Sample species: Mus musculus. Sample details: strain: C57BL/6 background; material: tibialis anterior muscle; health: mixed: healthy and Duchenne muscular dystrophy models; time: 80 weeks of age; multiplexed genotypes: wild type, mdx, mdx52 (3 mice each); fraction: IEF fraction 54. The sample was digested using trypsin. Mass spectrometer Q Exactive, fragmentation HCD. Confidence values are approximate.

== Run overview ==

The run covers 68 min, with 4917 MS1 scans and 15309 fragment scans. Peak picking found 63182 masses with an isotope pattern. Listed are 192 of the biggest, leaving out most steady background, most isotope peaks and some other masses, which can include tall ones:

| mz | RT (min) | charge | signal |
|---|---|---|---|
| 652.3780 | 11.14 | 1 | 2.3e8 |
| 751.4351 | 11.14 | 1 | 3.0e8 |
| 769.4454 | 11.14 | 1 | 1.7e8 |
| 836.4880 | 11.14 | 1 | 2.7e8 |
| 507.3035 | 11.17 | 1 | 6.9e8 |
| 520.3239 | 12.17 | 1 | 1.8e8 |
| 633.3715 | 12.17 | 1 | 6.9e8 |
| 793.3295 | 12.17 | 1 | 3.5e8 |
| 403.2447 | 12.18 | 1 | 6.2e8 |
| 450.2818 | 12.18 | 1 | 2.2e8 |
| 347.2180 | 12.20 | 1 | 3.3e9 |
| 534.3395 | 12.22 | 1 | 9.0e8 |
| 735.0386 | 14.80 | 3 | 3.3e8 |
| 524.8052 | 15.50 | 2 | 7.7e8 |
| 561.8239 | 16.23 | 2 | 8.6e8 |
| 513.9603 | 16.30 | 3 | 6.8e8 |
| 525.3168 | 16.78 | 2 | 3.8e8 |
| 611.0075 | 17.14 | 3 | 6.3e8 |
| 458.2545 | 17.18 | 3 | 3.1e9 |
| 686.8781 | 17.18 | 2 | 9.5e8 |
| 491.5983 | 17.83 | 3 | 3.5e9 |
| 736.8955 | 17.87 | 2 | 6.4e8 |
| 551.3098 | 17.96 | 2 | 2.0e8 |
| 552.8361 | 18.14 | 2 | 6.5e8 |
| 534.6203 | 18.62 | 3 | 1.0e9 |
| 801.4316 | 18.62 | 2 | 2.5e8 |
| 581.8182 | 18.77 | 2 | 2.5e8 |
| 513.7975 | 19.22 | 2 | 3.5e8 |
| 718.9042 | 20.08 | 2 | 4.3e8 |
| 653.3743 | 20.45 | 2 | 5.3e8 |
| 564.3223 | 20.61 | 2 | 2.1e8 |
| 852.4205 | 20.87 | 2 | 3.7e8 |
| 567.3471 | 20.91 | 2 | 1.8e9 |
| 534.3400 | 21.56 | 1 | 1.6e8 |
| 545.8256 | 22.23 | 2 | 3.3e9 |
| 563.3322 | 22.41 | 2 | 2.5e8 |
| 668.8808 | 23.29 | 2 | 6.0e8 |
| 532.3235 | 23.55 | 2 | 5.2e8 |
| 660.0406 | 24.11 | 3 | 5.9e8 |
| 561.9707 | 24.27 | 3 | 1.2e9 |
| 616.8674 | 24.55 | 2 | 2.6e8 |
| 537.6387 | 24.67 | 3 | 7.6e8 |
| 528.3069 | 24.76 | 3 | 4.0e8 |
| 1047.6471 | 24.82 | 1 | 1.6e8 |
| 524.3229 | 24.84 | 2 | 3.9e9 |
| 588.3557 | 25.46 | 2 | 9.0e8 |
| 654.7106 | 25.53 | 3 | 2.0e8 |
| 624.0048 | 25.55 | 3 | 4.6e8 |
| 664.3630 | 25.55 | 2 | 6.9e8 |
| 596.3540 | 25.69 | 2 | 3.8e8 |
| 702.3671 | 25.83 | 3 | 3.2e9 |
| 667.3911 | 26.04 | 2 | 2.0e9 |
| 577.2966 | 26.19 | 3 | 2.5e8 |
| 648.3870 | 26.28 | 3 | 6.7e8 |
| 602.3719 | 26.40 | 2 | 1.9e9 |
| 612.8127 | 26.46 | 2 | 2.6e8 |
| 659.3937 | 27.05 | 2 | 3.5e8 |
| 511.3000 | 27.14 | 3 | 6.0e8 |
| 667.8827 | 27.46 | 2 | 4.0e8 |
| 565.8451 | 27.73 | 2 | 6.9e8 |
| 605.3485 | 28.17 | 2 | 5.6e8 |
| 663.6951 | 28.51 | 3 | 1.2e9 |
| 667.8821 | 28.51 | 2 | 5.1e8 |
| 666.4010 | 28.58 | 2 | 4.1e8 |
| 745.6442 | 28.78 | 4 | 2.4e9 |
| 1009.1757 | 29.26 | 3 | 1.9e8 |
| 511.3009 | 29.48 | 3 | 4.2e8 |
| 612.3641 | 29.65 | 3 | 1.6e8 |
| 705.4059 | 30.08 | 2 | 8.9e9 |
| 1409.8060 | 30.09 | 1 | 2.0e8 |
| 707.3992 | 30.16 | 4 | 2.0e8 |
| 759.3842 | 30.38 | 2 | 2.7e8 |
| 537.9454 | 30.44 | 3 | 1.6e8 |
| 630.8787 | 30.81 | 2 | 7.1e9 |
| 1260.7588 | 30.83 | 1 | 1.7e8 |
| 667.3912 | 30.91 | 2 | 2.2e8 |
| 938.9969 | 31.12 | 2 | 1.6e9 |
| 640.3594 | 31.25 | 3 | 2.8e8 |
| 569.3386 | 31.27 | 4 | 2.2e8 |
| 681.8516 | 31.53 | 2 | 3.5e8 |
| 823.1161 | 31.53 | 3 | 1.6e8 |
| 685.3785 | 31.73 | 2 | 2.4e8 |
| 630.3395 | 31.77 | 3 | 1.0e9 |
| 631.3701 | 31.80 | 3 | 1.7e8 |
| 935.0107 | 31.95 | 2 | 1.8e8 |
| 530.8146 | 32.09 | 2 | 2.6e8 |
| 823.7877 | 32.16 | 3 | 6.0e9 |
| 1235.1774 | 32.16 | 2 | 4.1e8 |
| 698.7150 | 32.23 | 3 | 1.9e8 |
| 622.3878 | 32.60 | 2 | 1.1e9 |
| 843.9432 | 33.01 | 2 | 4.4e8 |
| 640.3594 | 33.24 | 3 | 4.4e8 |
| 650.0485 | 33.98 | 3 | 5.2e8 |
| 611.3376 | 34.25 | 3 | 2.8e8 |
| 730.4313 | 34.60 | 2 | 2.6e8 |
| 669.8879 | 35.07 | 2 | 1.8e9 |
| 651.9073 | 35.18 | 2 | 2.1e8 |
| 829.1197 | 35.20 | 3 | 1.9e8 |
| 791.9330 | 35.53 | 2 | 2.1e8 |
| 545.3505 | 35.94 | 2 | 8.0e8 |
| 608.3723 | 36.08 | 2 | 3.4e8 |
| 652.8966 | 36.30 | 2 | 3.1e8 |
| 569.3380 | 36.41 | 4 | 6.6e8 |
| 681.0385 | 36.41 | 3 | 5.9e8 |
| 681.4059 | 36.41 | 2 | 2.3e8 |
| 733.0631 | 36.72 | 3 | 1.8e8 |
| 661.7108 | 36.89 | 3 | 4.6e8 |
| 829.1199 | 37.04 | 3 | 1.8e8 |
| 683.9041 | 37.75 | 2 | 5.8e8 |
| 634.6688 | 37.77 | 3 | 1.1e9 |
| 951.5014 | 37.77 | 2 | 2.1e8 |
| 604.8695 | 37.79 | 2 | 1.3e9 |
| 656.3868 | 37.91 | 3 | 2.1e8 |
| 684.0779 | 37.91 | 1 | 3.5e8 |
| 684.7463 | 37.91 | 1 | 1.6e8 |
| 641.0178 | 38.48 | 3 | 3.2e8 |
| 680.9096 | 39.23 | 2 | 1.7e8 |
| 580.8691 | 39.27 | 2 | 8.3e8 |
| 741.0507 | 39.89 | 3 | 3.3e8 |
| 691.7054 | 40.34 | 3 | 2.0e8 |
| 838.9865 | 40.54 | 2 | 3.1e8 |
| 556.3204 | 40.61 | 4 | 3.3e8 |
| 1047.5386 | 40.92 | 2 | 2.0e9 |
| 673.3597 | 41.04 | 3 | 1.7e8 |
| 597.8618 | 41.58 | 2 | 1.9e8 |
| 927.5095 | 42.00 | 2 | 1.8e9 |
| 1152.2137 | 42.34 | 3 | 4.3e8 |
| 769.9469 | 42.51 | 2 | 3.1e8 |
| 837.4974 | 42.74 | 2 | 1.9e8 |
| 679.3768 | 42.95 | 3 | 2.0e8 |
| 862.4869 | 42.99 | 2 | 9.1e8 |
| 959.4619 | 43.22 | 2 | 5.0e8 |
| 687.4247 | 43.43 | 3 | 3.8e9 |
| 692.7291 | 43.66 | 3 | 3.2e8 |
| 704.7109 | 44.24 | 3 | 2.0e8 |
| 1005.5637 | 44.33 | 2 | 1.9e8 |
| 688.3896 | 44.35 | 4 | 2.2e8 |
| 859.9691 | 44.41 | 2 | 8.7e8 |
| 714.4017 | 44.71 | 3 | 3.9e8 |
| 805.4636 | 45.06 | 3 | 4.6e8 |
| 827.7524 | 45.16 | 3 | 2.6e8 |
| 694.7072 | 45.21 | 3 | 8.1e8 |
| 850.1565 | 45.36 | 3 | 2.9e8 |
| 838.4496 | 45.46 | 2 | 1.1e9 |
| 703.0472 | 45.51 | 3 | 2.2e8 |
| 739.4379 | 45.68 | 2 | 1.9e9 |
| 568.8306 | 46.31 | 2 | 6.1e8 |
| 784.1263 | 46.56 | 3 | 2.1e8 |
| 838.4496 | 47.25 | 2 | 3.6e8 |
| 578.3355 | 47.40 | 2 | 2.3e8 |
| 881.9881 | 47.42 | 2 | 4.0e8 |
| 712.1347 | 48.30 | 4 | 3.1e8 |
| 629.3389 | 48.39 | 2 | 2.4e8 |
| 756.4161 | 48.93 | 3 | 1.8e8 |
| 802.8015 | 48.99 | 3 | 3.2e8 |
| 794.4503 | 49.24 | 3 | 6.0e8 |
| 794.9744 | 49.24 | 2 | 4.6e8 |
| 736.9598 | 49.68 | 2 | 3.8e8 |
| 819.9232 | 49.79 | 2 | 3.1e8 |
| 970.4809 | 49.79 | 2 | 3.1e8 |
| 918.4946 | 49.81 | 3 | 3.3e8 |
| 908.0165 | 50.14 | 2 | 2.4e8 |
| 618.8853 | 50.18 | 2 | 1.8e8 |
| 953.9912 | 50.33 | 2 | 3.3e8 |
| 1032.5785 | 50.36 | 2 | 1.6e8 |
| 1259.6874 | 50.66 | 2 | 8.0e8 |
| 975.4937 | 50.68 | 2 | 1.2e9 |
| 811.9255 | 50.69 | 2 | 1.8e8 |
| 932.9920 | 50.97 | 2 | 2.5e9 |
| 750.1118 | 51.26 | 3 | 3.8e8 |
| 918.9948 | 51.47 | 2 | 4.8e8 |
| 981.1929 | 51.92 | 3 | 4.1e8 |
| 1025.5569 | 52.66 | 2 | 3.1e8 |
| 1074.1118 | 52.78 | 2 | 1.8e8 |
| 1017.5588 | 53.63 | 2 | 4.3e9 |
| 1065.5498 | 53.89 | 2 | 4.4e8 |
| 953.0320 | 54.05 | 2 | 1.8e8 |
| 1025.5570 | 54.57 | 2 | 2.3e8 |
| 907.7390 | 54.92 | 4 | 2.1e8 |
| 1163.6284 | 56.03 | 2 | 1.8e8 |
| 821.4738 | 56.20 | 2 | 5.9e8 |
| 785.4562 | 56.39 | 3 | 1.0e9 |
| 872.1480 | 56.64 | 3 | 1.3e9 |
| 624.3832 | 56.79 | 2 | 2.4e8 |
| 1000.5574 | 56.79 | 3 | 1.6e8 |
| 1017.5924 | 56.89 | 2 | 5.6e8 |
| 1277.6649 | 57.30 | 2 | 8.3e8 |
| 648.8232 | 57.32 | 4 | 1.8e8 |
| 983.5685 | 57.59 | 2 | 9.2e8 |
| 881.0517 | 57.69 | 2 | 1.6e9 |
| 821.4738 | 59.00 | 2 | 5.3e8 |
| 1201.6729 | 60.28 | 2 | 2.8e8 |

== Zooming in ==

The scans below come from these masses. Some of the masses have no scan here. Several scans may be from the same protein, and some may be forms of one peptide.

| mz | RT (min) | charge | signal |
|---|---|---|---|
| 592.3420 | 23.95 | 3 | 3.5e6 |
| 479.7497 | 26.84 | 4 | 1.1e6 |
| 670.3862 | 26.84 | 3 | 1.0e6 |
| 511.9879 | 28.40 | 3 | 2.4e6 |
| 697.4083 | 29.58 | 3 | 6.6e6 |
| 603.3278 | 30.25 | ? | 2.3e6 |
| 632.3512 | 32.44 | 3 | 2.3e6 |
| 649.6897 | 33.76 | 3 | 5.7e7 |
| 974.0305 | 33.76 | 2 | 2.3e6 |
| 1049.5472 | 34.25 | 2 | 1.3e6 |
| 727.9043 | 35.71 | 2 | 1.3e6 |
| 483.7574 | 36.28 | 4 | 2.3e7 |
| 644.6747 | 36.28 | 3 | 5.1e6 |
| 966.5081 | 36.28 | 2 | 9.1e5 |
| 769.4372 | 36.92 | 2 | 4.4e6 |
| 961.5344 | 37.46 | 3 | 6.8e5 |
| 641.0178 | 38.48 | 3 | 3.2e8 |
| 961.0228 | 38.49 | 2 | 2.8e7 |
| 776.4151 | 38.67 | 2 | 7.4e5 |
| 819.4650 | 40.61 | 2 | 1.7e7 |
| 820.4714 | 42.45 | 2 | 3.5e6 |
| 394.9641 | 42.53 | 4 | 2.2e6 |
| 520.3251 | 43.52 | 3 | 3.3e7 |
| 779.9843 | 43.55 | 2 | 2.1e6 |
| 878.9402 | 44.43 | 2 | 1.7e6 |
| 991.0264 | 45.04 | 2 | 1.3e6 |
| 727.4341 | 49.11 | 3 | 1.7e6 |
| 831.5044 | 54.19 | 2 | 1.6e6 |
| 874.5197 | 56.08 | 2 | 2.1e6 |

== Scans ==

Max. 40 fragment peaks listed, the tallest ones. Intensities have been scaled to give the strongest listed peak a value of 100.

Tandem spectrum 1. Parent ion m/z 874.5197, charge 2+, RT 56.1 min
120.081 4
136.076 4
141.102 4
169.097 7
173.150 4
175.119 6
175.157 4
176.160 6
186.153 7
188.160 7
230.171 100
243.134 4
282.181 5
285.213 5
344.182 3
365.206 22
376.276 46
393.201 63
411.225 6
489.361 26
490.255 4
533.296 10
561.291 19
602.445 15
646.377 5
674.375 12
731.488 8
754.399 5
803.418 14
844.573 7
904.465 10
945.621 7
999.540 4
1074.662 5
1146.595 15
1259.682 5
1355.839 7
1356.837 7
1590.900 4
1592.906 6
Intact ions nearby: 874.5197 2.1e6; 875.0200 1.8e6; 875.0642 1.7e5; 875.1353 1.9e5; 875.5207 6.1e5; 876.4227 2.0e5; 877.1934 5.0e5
Peptide call: (tmt)-M(diox)PALETLEILK(tmt) (strong)
From: Pyruvate dehydrogenase phosphatase regulatory subunit, mitochondrial (Pdpr, Q7TSQ8)
Fragment matches: y1 at 376.276, y2 at 489.361, y3 at 602.445, y4 at 731.488, y5 at 844.573, y6 at 945.621, y7 at 1074.662, y10 at 1355.839, b1 at 393.201, b2 at 490.255, b3 at 561.291, b4 at 674.375, b5 at 803.418, b6 at 904.465, b8 at 1146.595, b9 at 1259.682, b7-H2O at 999.540, a1 at 365.206, a3 at 533.296, a4 at 646.377, int. PA-CO at 141.102, int. PA at 169.097, int. LE at 243.134, int. PAL at 282.181, int. LET at 344.182, int. PALE at 411.225, whole tag at 230.171, y10 13C at 1356.837

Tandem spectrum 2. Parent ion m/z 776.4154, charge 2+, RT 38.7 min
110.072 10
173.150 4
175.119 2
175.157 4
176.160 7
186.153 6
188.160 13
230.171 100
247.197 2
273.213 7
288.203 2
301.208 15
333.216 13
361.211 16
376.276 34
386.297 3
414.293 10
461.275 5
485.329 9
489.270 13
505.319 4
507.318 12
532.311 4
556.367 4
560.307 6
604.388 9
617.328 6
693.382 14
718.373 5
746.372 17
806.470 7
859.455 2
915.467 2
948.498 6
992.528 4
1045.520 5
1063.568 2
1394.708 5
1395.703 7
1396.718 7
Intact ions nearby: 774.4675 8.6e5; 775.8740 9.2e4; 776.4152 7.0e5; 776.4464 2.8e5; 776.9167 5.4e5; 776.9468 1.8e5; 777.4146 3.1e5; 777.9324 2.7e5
Peptide call: (tmt)-MQAGEIGEMK(tmt) (strong)
From: Y-box-binding protein 3 (Ybx3, Q9JKB3)
Fragment matches: y1 at 376.276, y2 at 507.318, y4 at 693.382, y5 at 806.470, y7 at 992.528, y8 at 1063.568, b1 at 361.211, b2 at 489.270, b3 at 560.307, b4 at 617.328, b5 at 746.372, b6 at 859.455, b8 at 1045.520, a1 at 333.216, a2 at 461.275, a3 at 532.311, a5 at 718.373, whole tag at 230.171

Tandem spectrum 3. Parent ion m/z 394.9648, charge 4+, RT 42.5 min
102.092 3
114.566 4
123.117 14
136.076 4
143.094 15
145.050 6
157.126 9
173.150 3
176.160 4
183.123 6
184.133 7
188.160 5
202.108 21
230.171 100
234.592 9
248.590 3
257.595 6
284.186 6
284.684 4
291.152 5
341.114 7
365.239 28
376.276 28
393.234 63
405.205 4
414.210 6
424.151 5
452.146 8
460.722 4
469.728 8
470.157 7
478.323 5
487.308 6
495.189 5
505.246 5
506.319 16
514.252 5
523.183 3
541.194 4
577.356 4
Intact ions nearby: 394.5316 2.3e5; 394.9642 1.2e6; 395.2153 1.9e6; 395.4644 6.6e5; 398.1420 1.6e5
Peptide call: (tmt)-YLAEVATGEK(tmt), carrying a calcium ion in place of two protons (+37.947 Da) at an undetermined site (very weak)
From: 14-3-3 protein gamma (Ywhag, P61982), if the peptide is right
Fragment matches: y1 at 376.276, b1 at 393.234, b2 at 506.319, b3 at 577.356, a1 at 365.239, a2 at 478.323, imm(Y) at 136.076, whole tag at 230.171

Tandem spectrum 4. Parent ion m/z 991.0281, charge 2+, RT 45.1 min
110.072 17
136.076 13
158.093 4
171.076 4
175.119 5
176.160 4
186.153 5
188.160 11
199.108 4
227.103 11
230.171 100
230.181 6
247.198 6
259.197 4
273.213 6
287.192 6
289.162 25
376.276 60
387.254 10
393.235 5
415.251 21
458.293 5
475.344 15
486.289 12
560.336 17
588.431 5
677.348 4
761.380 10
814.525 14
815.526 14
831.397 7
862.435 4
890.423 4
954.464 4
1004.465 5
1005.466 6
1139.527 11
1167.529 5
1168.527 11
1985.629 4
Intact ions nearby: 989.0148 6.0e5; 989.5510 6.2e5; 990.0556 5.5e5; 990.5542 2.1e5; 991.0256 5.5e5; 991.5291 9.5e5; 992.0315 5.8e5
Peptide call: (tmt)-GQAGW(diox)EGGYPEIVK(tmt) (strong)
From: RNA cytosine C(5)-methyltransferase NSUN2 (Nsun2, Q1HFZ0)
Fragment matches: y1 at 376.276, y2 at 475.344, y3 at 588.431, y5 at 814.525, b1 at 287.192, b2 at 415.251, b3 at 486.289, b5 at 761.380, b6 at 890.423, b8 at 1004.465, b9 at 1167.529, a1 at 259.197, a2 at 387.254, a3 at 458.293, a9 at 1139.527, imm(Y) at 136.076, whole tag at 230.171, y5 13C at 815.526, b8 13C at 1005.466

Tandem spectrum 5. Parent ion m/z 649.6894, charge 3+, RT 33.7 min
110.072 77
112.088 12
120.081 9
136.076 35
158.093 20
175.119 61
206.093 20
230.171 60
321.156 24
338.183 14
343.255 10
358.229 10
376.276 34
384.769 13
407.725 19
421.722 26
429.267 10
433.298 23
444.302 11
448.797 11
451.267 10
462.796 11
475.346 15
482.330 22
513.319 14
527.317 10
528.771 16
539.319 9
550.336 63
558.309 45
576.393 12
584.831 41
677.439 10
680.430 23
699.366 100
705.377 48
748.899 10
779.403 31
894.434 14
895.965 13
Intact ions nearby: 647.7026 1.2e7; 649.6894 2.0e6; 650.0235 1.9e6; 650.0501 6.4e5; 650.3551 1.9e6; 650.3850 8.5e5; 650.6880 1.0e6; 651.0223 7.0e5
Peptide call: (tmt)-IRPTVQEDGGDVIYR (very strong)
From: NFU1 iron-sulfur cluster scaffold homolog, mitochondrial (Nfu1, Q9QZ23)
Fragment matches: y1 at 175.119, y2 at 338.183, y3 at 451.267, y4 at 550.336, y7 at 779.403, y8 at 894.434, b1 at 343.255, b6++ at 462.796, b7++ at 527.317, b8++ at 584.831, b11++ at 699.366, b12++ at 748.899, y1-NH3 at 158.093, y2-NH3 at 321.156, b2-NH3 at 482.330, b4-NH3 at 680.430, imm(R-NH3) at 112.088, imm(Y) at 136.076, whole tag at 230.171

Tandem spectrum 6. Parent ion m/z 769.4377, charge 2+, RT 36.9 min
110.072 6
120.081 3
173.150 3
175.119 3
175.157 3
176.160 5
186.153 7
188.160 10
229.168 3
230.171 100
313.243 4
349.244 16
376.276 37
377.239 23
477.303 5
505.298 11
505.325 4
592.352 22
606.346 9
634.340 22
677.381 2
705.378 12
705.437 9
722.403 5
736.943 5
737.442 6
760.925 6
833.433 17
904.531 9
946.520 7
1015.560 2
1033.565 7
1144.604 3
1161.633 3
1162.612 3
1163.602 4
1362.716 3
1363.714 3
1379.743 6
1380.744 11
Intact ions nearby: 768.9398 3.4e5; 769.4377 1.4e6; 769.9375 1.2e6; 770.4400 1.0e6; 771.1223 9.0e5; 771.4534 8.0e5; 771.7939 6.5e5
Peptide call: (tmt)-FQEAQLSEK(tmt) (very strong)
From: Nuclear pore complex protein Nup155 (Nup155, Q99P88)
Fragment matches: y1 at 376.276, y3 at 592.352, y4 at 705.437, y6 at 904.531, y8 at 1161.633, b1 at 377.239, b2 at 505.298, b3 at 634.340, b4 at 705.378, b5 at 833.433, b6 at 946.520, a1 at 349.244, a2 at 477.303, a3 at 606.346, a4 at 677.381, precursor-NH3++ at 760.925, imm(F) at 120.081, whole tag at 230.171

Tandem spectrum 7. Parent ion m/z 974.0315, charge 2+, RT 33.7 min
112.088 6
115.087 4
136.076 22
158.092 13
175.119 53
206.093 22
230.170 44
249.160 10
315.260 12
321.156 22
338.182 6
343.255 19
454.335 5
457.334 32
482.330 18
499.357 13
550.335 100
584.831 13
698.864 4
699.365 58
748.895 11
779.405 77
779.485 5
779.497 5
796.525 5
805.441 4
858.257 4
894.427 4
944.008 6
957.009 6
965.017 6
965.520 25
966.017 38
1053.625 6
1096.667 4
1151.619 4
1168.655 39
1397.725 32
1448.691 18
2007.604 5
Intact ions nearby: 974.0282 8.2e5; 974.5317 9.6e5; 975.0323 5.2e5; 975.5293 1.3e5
Same neutral mass as scan 5, at another charge and at about the same time. Shared peaks include scan 5's b8++, b11++, b12++, y1, y2, y4, y7 and y8.
Peptide call: (tmt)-IRPTVQEDGGDVIYR (very strong)
From: NFU1 iron-sulfur cluster scaffold homolog, mitochondrial (Nfu1, Q9QZ23)
Fragment matches: y1 at 175.119, y2 at 338.182, y4 at 550.335, y7 at 779.405, y8 at 894.427, y13 at 1448.691, b1 at 343.255, b2 at 499.357, b5 at 796.525, b7 at 1053.625, b8 at 1168.655, b8++ at 584.831, b11 at 1397.725, b11++ at 699.365, b12++ at 748.895, b13++ at 805.441, y1-NH3 at 158.092, y2-NH3 at 321.156, b2-NH3 at 482.330, b5-NH3 at 779.497, b8-NH3 at 1151.619, a1 at 315.260, precursor-H2O++ at 965.017, precursor-NH3++ at 965.520, imm(R-NH3) at 112.088, imm(Y) at 136.076, whole tag at 230.170, precursor-NH3++ 13C at 966.017

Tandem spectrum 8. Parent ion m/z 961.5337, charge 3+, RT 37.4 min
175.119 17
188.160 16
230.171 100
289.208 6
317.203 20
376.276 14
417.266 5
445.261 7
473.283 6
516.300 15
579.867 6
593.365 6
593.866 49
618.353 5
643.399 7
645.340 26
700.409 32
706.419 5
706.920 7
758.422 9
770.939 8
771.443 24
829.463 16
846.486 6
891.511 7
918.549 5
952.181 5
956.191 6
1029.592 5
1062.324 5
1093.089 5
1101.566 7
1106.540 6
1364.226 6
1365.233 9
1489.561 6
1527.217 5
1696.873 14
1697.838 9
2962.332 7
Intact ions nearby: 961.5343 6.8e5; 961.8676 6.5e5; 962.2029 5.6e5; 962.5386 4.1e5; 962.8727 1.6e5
Peptide call: (tmt)-SQAELAK(tmt)PQELQASQDQVAQVR (very strong)
From: Pericentrin (Pcnt, P48725)
Fragment matches: y1 at 175.119, y4 at 473.283, y6 at 700.409, y10 at 1101.566, y15 at 1696.873, b1 at 317.203, b2 at 445.261, b3 at 516.300, b4 at 645.340, b5 at 758.422, b6 at 829.463, b7++ at 593.866, b9++ at 706.419, b10++ at 770.939, b12++ at 891.511, a1 at 289.208, a2 at 417.266, whole tag at 230.171, b9++ 13C at 706.920

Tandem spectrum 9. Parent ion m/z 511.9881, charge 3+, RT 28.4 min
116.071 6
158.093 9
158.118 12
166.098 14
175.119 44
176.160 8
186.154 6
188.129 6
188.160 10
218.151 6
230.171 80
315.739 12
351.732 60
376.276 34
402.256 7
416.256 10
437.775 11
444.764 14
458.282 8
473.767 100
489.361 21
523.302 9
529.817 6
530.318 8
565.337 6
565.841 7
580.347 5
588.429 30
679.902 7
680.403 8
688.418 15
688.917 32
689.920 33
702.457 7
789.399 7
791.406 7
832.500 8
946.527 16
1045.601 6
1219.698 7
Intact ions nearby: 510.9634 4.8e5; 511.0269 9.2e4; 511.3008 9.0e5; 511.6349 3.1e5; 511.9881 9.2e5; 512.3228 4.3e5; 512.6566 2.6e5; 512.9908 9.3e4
Peptide call: (tmt)-K(tmt)DEDVLK(tmt) (very strong)
From: ATP-dependent RNA helicase DDX39A (Ddx39a, Q8VDW0)
Fragment matches: y1 at 376.276, y2 at 489.361, y3 at 588.429, y5 at 832.500, b2 at 702.457, b2++ at 351.732, b3++ at 416.256, b4 at 946.527, b4++ at 473.767, b5 at 1045.601, b5++ at 523.302, whole tag at 230.171

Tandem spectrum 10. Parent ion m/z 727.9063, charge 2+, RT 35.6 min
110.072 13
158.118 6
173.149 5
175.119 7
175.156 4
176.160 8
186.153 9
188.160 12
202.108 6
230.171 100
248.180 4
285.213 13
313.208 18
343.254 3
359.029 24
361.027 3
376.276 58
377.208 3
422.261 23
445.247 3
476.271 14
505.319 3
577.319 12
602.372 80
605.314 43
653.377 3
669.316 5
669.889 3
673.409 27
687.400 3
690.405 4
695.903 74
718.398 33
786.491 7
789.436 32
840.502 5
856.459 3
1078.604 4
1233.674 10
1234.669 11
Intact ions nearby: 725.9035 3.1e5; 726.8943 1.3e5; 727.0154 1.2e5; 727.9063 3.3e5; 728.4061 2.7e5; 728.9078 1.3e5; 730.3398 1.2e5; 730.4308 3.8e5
Peptide call: (tmt)-M(ox)YELAPEK(tmt) (very strong)
From: Phosphatidylinositol-glycan-specific phospholipase D (Gpld1, O70362)
Fragment matches: y1 at 376.276, y2 at 505.319, y3 at 602.372, y4 at 673.409, y5 at 786.491, y7 at 1078.604, b1 at 377.208, b3 at 669.316, b2-CH4SO at 476.271, b3-CH4SO at 605.314, b4-CH4SO at 718.398, b5-CH4SO at 789.436, precursor-CH4SO++ at 695.903, whole tag at 230.171

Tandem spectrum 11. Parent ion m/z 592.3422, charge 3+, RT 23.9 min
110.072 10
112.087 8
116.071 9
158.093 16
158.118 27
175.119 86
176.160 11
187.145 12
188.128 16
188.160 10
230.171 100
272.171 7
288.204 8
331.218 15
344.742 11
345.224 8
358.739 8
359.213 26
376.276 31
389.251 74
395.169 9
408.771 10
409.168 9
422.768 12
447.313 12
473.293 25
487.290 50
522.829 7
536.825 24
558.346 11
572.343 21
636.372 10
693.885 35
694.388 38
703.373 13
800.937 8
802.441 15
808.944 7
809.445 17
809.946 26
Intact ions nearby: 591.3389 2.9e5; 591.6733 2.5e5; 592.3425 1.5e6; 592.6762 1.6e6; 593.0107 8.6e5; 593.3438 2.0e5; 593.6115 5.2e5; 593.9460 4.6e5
Peptide call: (tmt)-EK(tmt)QEVAQDTLR (very strong)
From: Torsin-1A-interacting protein 2 (Tor1aip2, Q8BYU6)
Fragment matches: y1 at 175.119, y2 at 288.204, y3 at 389.251, y6 at 703.373, y7 at 802.441, b1 at 359.213, b2++ at 358.739, b3++ at 422.768, b4++ at 487.290, b5++ at 536.825, b6++ at 572.343, b7++ at 636.372, b8++ at 693.885, y1-NH3 at 158.093, a1 at 331.218, imm(R-NH3) at 112.087, whole tag at 230.171, b8++ 13C at 694.388

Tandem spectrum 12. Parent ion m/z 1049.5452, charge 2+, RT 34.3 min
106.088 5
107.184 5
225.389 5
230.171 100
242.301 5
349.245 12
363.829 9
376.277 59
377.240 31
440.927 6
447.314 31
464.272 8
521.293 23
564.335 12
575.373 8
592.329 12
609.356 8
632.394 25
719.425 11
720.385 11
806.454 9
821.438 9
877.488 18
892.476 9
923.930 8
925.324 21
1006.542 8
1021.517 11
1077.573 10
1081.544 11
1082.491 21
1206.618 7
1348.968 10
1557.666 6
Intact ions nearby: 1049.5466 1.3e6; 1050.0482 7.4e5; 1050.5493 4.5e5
Peptide call: (tmt)-FSGAQTAEAEASSGGAAK(tmt) (very strong)
From: Myosin-2 (Myh2, G3UW82)
Fragment matches: y1 at 376.277, y2 at 447.314, y4 at 575.373, y5 at 632.394, y6 at 719.425, y7 at 806.454, y8 at 877.488, y9 at 1006.542, y10 at 1077.573, y11 at 1206.618, b1 at 377.240, b2 at 464.272, b3 at 521.293, b4 at 592.329, b5 at 720.385, b6 at 821.438, b7 at 892.476, b8 at 1021.517, a1 at 349.245, a4 at 564.335, whole tag at 230.171

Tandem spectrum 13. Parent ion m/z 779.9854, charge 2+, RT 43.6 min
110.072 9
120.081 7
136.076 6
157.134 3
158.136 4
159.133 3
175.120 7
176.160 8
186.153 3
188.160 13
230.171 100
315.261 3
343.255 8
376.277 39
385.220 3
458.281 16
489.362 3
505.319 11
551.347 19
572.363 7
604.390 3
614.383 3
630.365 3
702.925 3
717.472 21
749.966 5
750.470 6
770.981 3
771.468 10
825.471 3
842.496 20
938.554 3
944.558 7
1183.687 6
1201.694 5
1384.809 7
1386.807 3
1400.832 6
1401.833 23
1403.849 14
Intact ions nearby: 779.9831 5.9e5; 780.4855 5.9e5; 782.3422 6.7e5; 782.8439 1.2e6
Peptide call: (tmt)-IDRLDLVEK(tmt) (very strong)
From: Extracellular superoxide dismutase [Cu-Zn] (Sod3, O09164)
Fragment matches: y1 at 376.277, y2 at 505.319, y3 at 604.390, y4 at 717.472, y7++ at 551.347, b1 at 343.255, b2 at 458.281, b3 at 614.383, b5 at 842.496, b8 at 1183.687, b5-NH3 at 825.471, b6-NH3 at 938.554, a1 at 315.261, precursor-H2O++ at 770.981, precursor-NH3++ at 771.468, int. DRL at 385.220, whole tag at 230.171

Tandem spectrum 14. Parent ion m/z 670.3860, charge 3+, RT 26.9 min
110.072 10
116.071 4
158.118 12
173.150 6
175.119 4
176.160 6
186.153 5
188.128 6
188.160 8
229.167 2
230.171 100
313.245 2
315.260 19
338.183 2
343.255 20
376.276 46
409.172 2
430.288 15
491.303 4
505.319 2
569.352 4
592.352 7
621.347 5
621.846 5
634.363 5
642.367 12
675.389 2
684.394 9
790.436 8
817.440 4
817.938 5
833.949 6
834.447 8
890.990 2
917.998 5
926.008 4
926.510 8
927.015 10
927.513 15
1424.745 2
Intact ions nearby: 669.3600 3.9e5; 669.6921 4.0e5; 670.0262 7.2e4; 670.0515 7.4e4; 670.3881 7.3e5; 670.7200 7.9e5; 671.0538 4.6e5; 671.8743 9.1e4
Peptide call: (tmt)-ISPDTETSK(tmt)TDK(tmt) (very strong)
From: Trans-Golgi network integral membrane protein 1 (Tgoln1, Q62313)
Fragment matches: y1 at 376.276, y2 at 491.303, y3 at 592.352, y6++ at 569.352, y8++ at 684.394, y10++ at 790.436, y11++ at 833.949, b1 at 343.255, b2 at 430.288, b4 at 642.367, b11++ at 817.440, y8-H2O++ at 675.389, a1 at 315.260, whole tag at 230.171, b11++ 13C at 817.938, y11++ 13C at 834.447

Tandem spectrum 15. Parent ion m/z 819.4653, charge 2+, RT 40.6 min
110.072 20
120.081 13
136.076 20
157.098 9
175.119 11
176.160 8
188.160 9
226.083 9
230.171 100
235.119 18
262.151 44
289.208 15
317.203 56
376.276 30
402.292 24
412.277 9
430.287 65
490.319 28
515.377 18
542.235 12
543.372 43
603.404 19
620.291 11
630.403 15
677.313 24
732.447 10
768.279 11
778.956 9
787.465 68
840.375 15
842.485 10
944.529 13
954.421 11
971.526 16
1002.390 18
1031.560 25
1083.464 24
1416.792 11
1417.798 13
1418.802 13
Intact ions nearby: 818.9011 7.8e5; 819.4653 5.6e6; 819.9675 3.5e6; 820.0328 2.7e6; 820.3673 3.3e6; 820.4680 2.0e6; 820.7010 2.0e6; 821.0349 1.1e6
Peptide call: (tmt)-SLISM(ox)EEINK(tmt) (very strong)
From: Translin-associated protein X (Tsnax, Q9QZE7)
Fragment matches: y1 at 376.276, y2 at 490.319, y3 at 603.404, y4 at 732.447, b1 at 317.203, b2 at 430.287, b3 at 543.372, b4 at 630.403, y6-CH4SO at 944.529, y7-CH4SO at 1031.560, b2-H2O at 412.277, b6-CH4SO at 842.485, b7-CH4SO at 971.526, a1 at 289.208, a2 at 402.292, a3 at 515.377, precursor-CH4SO++ at 787.465, whole tag at 230.171
Looks chimeric with: (tmt)-TC(cam)EGYNEIIFPHC(cam)AC(cam)DSR (3+), giving y1 at 175.119, y2 at 262.151, b3 at 620.291, b4 at 677.313, y6 at 768.279, b5 at 840.375, b6 at 954.421, y8 at 1002.390, b7 at 1083.464

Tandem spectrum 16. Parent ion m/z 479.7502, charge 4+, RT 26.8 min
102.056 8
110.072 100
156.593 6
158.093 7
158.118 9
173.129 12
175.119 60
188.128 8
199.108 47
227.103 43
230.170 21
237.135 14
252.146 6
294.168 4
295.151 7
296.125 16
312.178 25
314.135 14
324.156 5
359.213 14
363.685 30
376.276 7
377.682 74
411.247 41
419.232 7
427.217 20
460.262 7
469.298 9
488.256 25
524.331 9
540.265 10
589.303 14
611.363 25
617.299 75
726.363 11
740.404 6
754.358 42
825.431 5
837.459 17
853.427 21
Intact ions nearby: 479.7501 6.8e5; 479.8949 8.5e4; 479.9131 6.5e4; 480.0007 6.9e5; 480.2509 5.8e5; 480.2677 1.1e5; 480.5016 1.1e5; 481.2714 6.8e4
Peptide call: (tmt)-EEEHVPEPESIVHR (very strong)
From: Cardiomyopathy-associated protein 5 (Cmya5, E9QLJ0)
Fragment matches: y1 at 175.119, y2 at 312.178, y2++ at 156.593, y3 at 411.247, y4 at 524.331, y5 at 611.363, y6 at 740.404, y7 at 837.459, y7++ at 419.232, b1 at 359.213, b2 at 488.256, b3 at 617.299, b4 at 754.358, b4++ at 377.682, b5 at 853.427, b5++ at 427.217, b7++ at 540.265, y1-NH3 at 158.093, y2-H2O at 294.168, y2-NH3 at 295.151, a2 at 460.262, a3 at 589.303, a4 at 726.363, a5 at 825.431, int. PE-CO at 199.108, int. PE at 227.103, int. HV at 237.135, int. PES-H2O at 296.125, int. PES at 314.135, int. PEP at 324.156, imm(E) at 102.056, imm(H) at 110.072, whole tag at 230.170

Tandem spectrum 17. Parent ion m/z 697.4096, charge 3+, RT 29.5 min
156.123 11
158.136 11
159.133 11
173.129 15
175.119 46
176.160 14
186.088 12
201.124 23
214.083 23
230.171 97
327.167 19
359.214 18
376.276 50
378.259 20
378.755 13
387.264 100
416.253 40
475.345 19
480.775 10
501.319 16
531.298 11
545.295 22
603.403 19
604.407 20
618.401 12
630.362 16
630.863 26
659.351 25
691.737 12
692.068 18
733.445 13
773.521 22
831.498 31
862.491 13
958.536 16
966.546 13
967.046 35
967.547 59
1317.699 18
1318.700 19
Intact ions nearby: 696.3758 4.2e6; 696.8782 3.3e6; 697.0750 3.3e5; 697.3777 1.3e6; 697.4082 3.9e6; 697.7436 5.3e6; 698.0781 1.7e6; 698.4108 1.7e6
Peptide call: unassigned

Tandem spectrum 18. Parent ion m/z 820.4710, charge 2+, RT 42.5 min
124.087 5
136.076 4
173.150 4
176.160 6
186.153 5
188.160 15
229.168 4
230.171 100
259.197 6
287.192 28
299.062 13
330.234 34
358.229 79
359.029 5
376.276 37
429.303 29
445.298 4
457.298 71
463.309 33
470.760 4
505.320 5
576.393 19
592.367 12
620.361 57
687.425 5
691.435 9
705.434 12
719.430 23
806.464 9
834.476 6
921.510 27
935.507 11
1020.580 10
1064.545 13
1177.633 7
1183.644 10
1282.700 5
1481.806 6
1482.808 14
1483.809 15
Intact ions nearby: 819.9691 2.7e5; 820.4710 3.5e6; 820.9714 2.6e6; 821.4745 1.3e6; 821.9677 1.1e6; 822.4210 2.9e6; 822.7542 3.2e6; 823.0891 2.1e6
Peptide call: (tmt)-GAVYVSEELSK(tmt) (very strong)
From: A-kinase anchor protein 12 (Akap12, Q9WTQ5)
Fragment matches: y1 at 376.276, y2 at 463.309, y3 at 576.393, y4 at 705.434, y5 at 834.476, y6 at 921.510, y7 at 1020.580, y8 at 1183.644, y9 at 1282.700, b1 at 287.192, b2 at 358.229, b3 at 457.298, b4 at 620.361, b5 at 719.430, b6 at 806.464, b7 at 935.507, b8 at 1064.545, b9 at 1177.633, y2-H2O at 445.298, y4-H2O at 687.425, a1 at 259.197, a2 at 330.234, a3 at 429.303, a4 at 592.367, a5 at 691.435, imm(Y) at 136.076, whole tag at 230.171

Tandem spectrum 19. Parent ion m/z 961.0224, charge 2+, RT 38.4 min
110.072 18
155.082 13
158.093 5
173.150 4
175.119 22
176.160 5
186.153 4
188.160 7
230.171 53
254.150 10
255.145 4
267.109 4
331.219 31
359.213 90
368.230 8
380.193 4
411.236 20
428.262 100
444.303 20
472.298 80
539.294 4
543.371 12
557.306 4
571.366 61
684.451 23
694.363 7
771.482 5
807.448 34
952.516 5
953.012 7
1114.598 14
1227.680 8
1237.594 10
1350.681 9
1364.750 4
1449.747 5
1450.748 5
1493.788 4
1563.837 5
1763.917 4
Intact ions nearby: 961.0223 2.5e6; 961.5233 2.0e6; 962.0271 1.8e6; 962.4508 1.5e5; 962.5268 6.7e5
Peptide call: (tmt)-ELVLSNNDLHEPGVR (very strong)
From: Ribonuclease inhibitor (Rnh1, Q91VI7)
Fragment matches: y1 at 175.119, y4 at 428.262, y5 at 557.306, y6 at 694.363, y7 at 807.448, y11 at 1237.594, y12 at 1350.681, y13 at 1449.747, b1 at 359.213, b2 at 472.298, b3 at 571.366, b4 at 684.451, b5 at 771.482, b8 at 1114.598, b9 at 1227.680, b10 at 1364.750, b11 at 1493.788, y1-NH3 at 158.093, y4-NH3 at 411.236, y5-H2O at 539.294, a1 at 331.219, a2 at 444.303, a3 at 543.371, precursor-NH3++ at 952.516, int. PG at 155.082, int. PGV at 254.150, int. HE at 267.109, int. LHE at 380.193, imm(H) at 110.072, whole tag at 230.171, precursor-NH3++ 13C at 953.012, y13 13C at 1450.748

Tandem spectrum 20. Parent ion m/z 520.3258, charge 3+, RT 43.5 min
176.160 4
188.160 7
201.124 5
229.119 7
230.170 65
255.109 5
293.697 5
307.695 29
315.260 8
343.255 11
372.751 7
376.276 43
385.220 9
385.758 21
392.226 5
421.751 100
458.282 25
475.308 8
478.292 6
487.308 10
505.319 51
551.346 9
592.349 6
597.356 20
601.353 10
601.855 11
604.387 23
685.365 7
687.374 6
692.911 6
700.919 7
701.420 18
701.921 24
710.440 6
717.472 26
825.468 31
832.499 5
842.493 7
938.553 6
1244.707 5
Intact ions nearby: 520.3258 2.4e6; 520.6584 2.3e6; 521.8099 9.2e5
The same neutral mass as scan 13, in a different charge state and at about the same time. The peaks in common include that scan's b1, b2, b5, y1, y2, y3, y4 and y7++.
Peptide call: (tmt)-IDRLDLVEK(tmt) (very strong)
From: Extracellular superoxide dismutase [Cu-Zn] (Sod3, O09164)
Fragment matches: y1 at 376.276, y2 at 505.319, y3 at 604.387, y4 at 717.472, y5 at 832.499, y7++ at 551.346, b1 at 343.255, b2 at 458.282, b3++ at 307.695, b5 at 842.493, b5++ at 421.751, b6++ at 478.292, b8++ at 592.349, y2-H2O at 487.308, b3-NH3 at 597.356, b4-NH3 at 710.440, b5-NH3 at 825.468, b6-NH3 at 938.553, a1 at 315.260, int. LD-CO at 201.124, int. LD at 229.119, int. DRL at 385.220, whole tag at 230.170

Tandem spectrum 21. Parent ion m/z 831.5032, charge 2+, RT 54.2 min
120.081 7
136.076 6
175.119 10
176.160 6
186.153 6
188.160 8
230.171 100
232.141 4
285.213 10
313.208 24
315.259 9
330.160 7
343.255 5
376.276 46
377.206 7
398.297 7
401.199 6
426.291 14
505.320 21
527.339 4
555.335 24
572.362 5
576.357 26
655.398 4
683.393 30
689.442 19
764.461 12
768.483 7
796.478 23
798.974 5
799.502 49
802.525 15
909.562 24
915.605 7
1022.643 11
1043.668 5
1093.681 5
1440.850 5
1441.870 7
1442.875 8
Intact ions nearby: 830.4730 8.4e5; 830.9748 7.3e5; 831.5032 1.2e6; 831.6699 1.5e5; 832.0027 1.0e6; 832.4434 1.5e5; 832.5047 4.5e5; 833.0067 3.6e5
Peptide call: (tmt)-M(ox)LEQLLLAEK(tmt) (very strong)
From: Filamin-A-interacting protein 1 (Filip1, Q9CS72)
Fragment matches: y1 at 376.276, y2 at 505.320, y3 at 576.357, y4 at 689.442, y5 at 802.525, y6 at 915.605, y7 at 1043.668, b1 at 377.206, b2-CH4SO at 426.291, b3-CH4SO at 555.335, b4-CH4SO at 683.393, b5-CH4SO at 796.478, b6-CH4SO at 909.562, b7-CH4SO at 1022.643, b8-CH4SO at 1093.681, precursor-CH4SO++ at 799.502, whole tag at 230.171

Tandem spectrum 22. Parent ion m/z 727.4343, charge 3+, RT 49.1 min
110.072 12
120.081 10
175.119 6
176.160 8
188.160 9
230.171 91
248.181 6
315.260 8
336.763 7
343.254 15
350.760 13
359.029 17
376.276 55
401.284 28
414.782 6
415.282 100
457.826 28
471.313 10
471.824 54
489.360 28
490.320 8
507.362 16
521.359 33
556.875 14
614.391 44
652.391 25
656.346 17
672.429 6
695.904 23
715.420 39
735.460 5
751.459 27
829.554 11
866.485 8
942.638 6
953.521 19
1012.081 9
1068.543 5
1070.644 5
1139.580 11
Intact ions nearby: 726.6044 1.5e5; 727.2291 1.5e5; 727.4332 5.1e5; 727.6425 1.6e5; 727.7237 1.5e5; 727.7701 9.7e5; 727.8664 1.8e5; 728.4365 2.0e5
Peptide call: (tmt)-LK(tmt)EIVADSDVM(diox)LK(tmt) (strong)
From: Cytosolic 5'-nucleotidase 3A (Nt5c3a, Q9D020)
Fragment matches: y1 at 376.276, y2 at 489.360, y3 at 652.391, y4 at 751.459, y5 at 866.485, y6 at 953.521, y7 at 1068.543, y8 at 1139.580, b1 at 343.254, b2++ at 350.760, b3 at 829.554, b3++ at 415.282, b4 at 942.638, b4++ at 471.824, b5++ at 521.359, b6++ at 556.875, b7++ at 614.391, b9++ at 715.420, a1 at 315.260, whole tag at 230.171

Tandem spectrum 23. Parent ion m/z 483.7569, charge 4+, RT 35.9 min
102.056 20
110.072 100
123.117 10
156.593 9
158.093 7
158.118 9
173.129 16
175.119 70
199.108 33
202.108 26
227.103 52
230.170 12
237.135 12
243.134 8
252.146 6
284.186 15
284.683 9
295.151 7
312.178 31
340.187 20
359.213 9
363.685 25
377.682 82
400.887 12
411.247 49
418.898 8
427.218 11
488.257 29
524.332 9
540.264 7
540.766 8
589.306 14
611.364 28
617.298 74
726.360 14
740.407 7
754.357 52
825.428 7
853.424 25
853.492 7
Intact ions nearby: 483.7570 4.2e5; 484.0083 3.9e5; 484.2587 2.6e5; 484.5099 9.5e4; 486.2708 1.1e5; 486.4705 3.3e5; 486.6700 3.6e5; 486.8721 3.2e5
Peptide call: (tmt)-EEEHVPELESIVHR (very strong)
From: Cardiomyopathy-associated protein 5 (Cmya5, E9QLJ0)
Fragment matches: y1 at 175.119, y2 at 312.178, y2++ at 156.593, y3 at 411.247, y4 at 524.332, y5 at 611.364, y6 at 740.407, y7 at 853.492, b1 at 359.213, b2 at 488.257, b3 at 617.298, b4 at 754.357, b4++ at 377.682, b5 at 853.424, b5++ at 427.218, b7++ at 540.264, y1-NH3 at 158.093, y2-NH3 at 295.151, a3 at 589.306, a4 at 726.360, a5 at 825.428, int. PE-CO at 199.108, int. PE at 227.103, int. HV at 237.135, int. EL at 243.134, int. PEL at 340.187, imm(E) at 102.056, imm(H) at 110.072, whole tag at 230.170, b7++ 13C at 540.766

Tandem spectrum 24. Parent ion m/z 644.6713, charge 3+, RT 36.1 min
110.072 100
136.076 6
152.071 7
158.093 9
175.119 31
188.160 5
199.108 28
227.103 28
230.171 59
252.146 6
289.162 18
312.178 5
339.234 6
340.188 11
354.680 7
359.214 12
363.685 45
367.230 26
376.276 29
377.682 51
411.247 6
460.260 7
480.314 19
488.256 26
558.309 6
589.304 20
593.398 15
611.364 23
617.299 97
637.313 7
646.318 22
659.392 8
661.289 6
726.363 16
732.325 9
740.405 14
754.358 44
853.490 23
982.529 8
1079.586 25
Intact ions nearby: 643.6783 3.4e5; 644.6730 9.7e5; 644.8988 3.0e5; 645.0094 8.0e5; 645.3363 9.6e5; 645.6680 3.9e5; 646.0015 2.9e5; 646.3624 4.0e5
Same neutral mass as scan 23, at another charge and at about the same time. Recurring here: that scan's b4, b4++, y1, y2, y3, y5, y6 and y7.
Peptide call: (tmt)-EEEHVPELESIVHR (very strong)
From: Cardiomyopathy-associated protein 5 (Cmya5, E9QLJ0)
Fragment matches: y1 at 175.119, y2 at 312.178, y3 at 411.247, y5 at 611.364, y6 at 740.405, y7 at 853.490, y8 at 982.529, y9 at 1079.586, b1 at 359.214, b2 at 488.256, b3 at 617.299, b4 at 754.358, b4++ at 377.682, y1-NH3 at 158.093, a2 at 460.260, a3 at 589.304, a4 at 726.363, int. PE-CO at 199.108, int. PE at 227.103, int. PEL at 340.188, imm(H) at 110.072, whole tag at 230.171

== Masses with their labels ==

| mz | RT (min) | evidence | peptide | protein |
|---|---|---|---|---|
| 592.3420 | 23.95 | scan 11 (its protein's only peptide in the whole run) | (tmt)-EK(tmt)QEVAQDTLR | Tor1aip2 (rests on one peptide) |
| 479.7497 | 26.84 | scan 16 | (tmt)-EEEHVPEPESIVHR | Cmya5 |
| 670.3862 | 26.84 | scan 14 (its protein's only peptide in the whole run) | (tmt)-ISPDTETSK(tmt)TDK(tmt) | Tgoln1 (rests on one peptide) |
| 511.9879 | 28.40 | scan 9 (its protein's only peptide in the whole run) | (tmt)-K(tmt)DEDVLK(tmt) | Ddx39a (rests on one peptide) |
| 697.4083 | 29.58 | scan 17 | unlabelled | - |
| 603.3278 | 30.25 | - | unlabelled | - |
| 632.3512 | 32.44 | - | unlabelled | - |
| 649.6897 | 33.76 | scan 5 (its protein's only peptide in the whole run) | (tmt)-IRPTVQEDGGDVIYR | Nfu1 (rests on one peptide) |
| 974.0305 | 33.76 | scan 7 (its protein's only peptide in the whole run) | (tmt)-IRPTVQEDGGDVIYR | Nfu1 (rests on one peptide) |
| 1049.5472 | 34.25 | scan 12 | (tmt)-FSGAQTAEAEASSGGAAK(tmt) | Myh2 |
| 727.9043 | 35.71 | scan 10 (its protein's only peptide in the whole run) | (tmt)-M(ox)YELAPEK(tmt) | Gpld1 (rests on one peptide) |
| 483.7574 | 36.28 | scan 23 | (tmt)-EEEHVPELESIVHR | Cmya5 |
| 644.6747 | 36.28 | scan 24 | (tmt)-EEEHVPELESIVHR | Cmya5 |
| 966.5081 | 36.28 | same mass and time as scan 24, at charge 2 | (tmt)-EEEHVPELESIVHR | Cmya5 |
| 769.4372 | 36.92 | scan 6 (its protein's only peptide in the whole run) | (tmt)-FQEAQLSEK(tmt) | Nup155 (rests on one peptide) |
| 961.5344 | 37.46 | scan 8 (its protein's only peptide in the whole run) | (tmt)-SQAELAK(tmt)PQELQASQDQVAQVR | Pcnt (rests on one peptide) |
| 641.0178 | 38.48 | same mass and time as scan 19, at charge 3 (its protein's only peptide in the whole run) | (tmt)-ELVLSNNDLHEPGVR | Rnh1 (rests on one peptide) |
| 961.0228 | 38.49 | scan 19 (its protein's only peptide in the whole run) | (tmt)-ELVLSNNDLHEPGVR | Rnh1 (rests on one peptide) |
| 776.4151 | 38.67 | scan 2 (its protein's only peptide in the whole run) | (tmt)-MQAGEIGEMK(tmt) | Ybx3 (rests on one peptide) |
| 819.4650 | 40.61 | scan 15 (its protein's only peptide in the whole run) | (tmt)-SLISM(ox)EEINK(tmt) | Tsnax (rests on one peptide) |
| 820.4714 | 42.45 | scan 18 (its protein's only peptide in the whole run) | (tmt)-GAVYVSEELSK(tmt) | Akap12 (rests on one peptide) |
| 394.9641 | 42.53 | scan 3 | (tmt)-YLAEVATGEK(tmt) plus a calcium ion in place of two protons (+37.947 Da), site not determined (only a guess) | Ywhag, if the peptide is right |
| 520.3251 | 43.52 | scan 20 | (tmt)-IDRLDLVEK(tmt) | Sod3 |
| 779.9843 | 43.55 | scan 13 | (tmt)-IDRLDLVEK(tmt) | Sod3 |
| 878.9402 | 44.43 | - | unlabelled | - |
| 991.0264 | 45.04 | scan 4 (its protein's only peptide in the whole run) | (tmt)-GQAGW(diox)EGGYPEIVK(tmt) | Nsun2 (rests on one peptide) |
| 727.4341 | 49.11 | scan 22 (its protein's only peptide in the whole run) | (tmt)-LK(tmt)EIVADSDVM(diox)LK(tmt) | Nt5c3a (rests on one peptide) |
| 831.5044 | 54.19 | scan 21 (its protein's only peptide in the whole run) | (tmt)-M(ox)LEQLLLAEK(tmt) | Filip1 (rests on one peptide) |
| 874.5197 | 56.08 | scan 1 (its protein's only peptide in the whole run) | (tmt)-M(diox)PALETLEILK(tmt) | Pdpr (rests on one peptide) |

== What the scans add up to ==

- Scans 16, 23 and 24: 2 peptides of Cardiomyopathy-associated protein 5 (Cmya5, E9QLJ0). These scans cover residues 571-584 and 633-646 of its 3676 residues.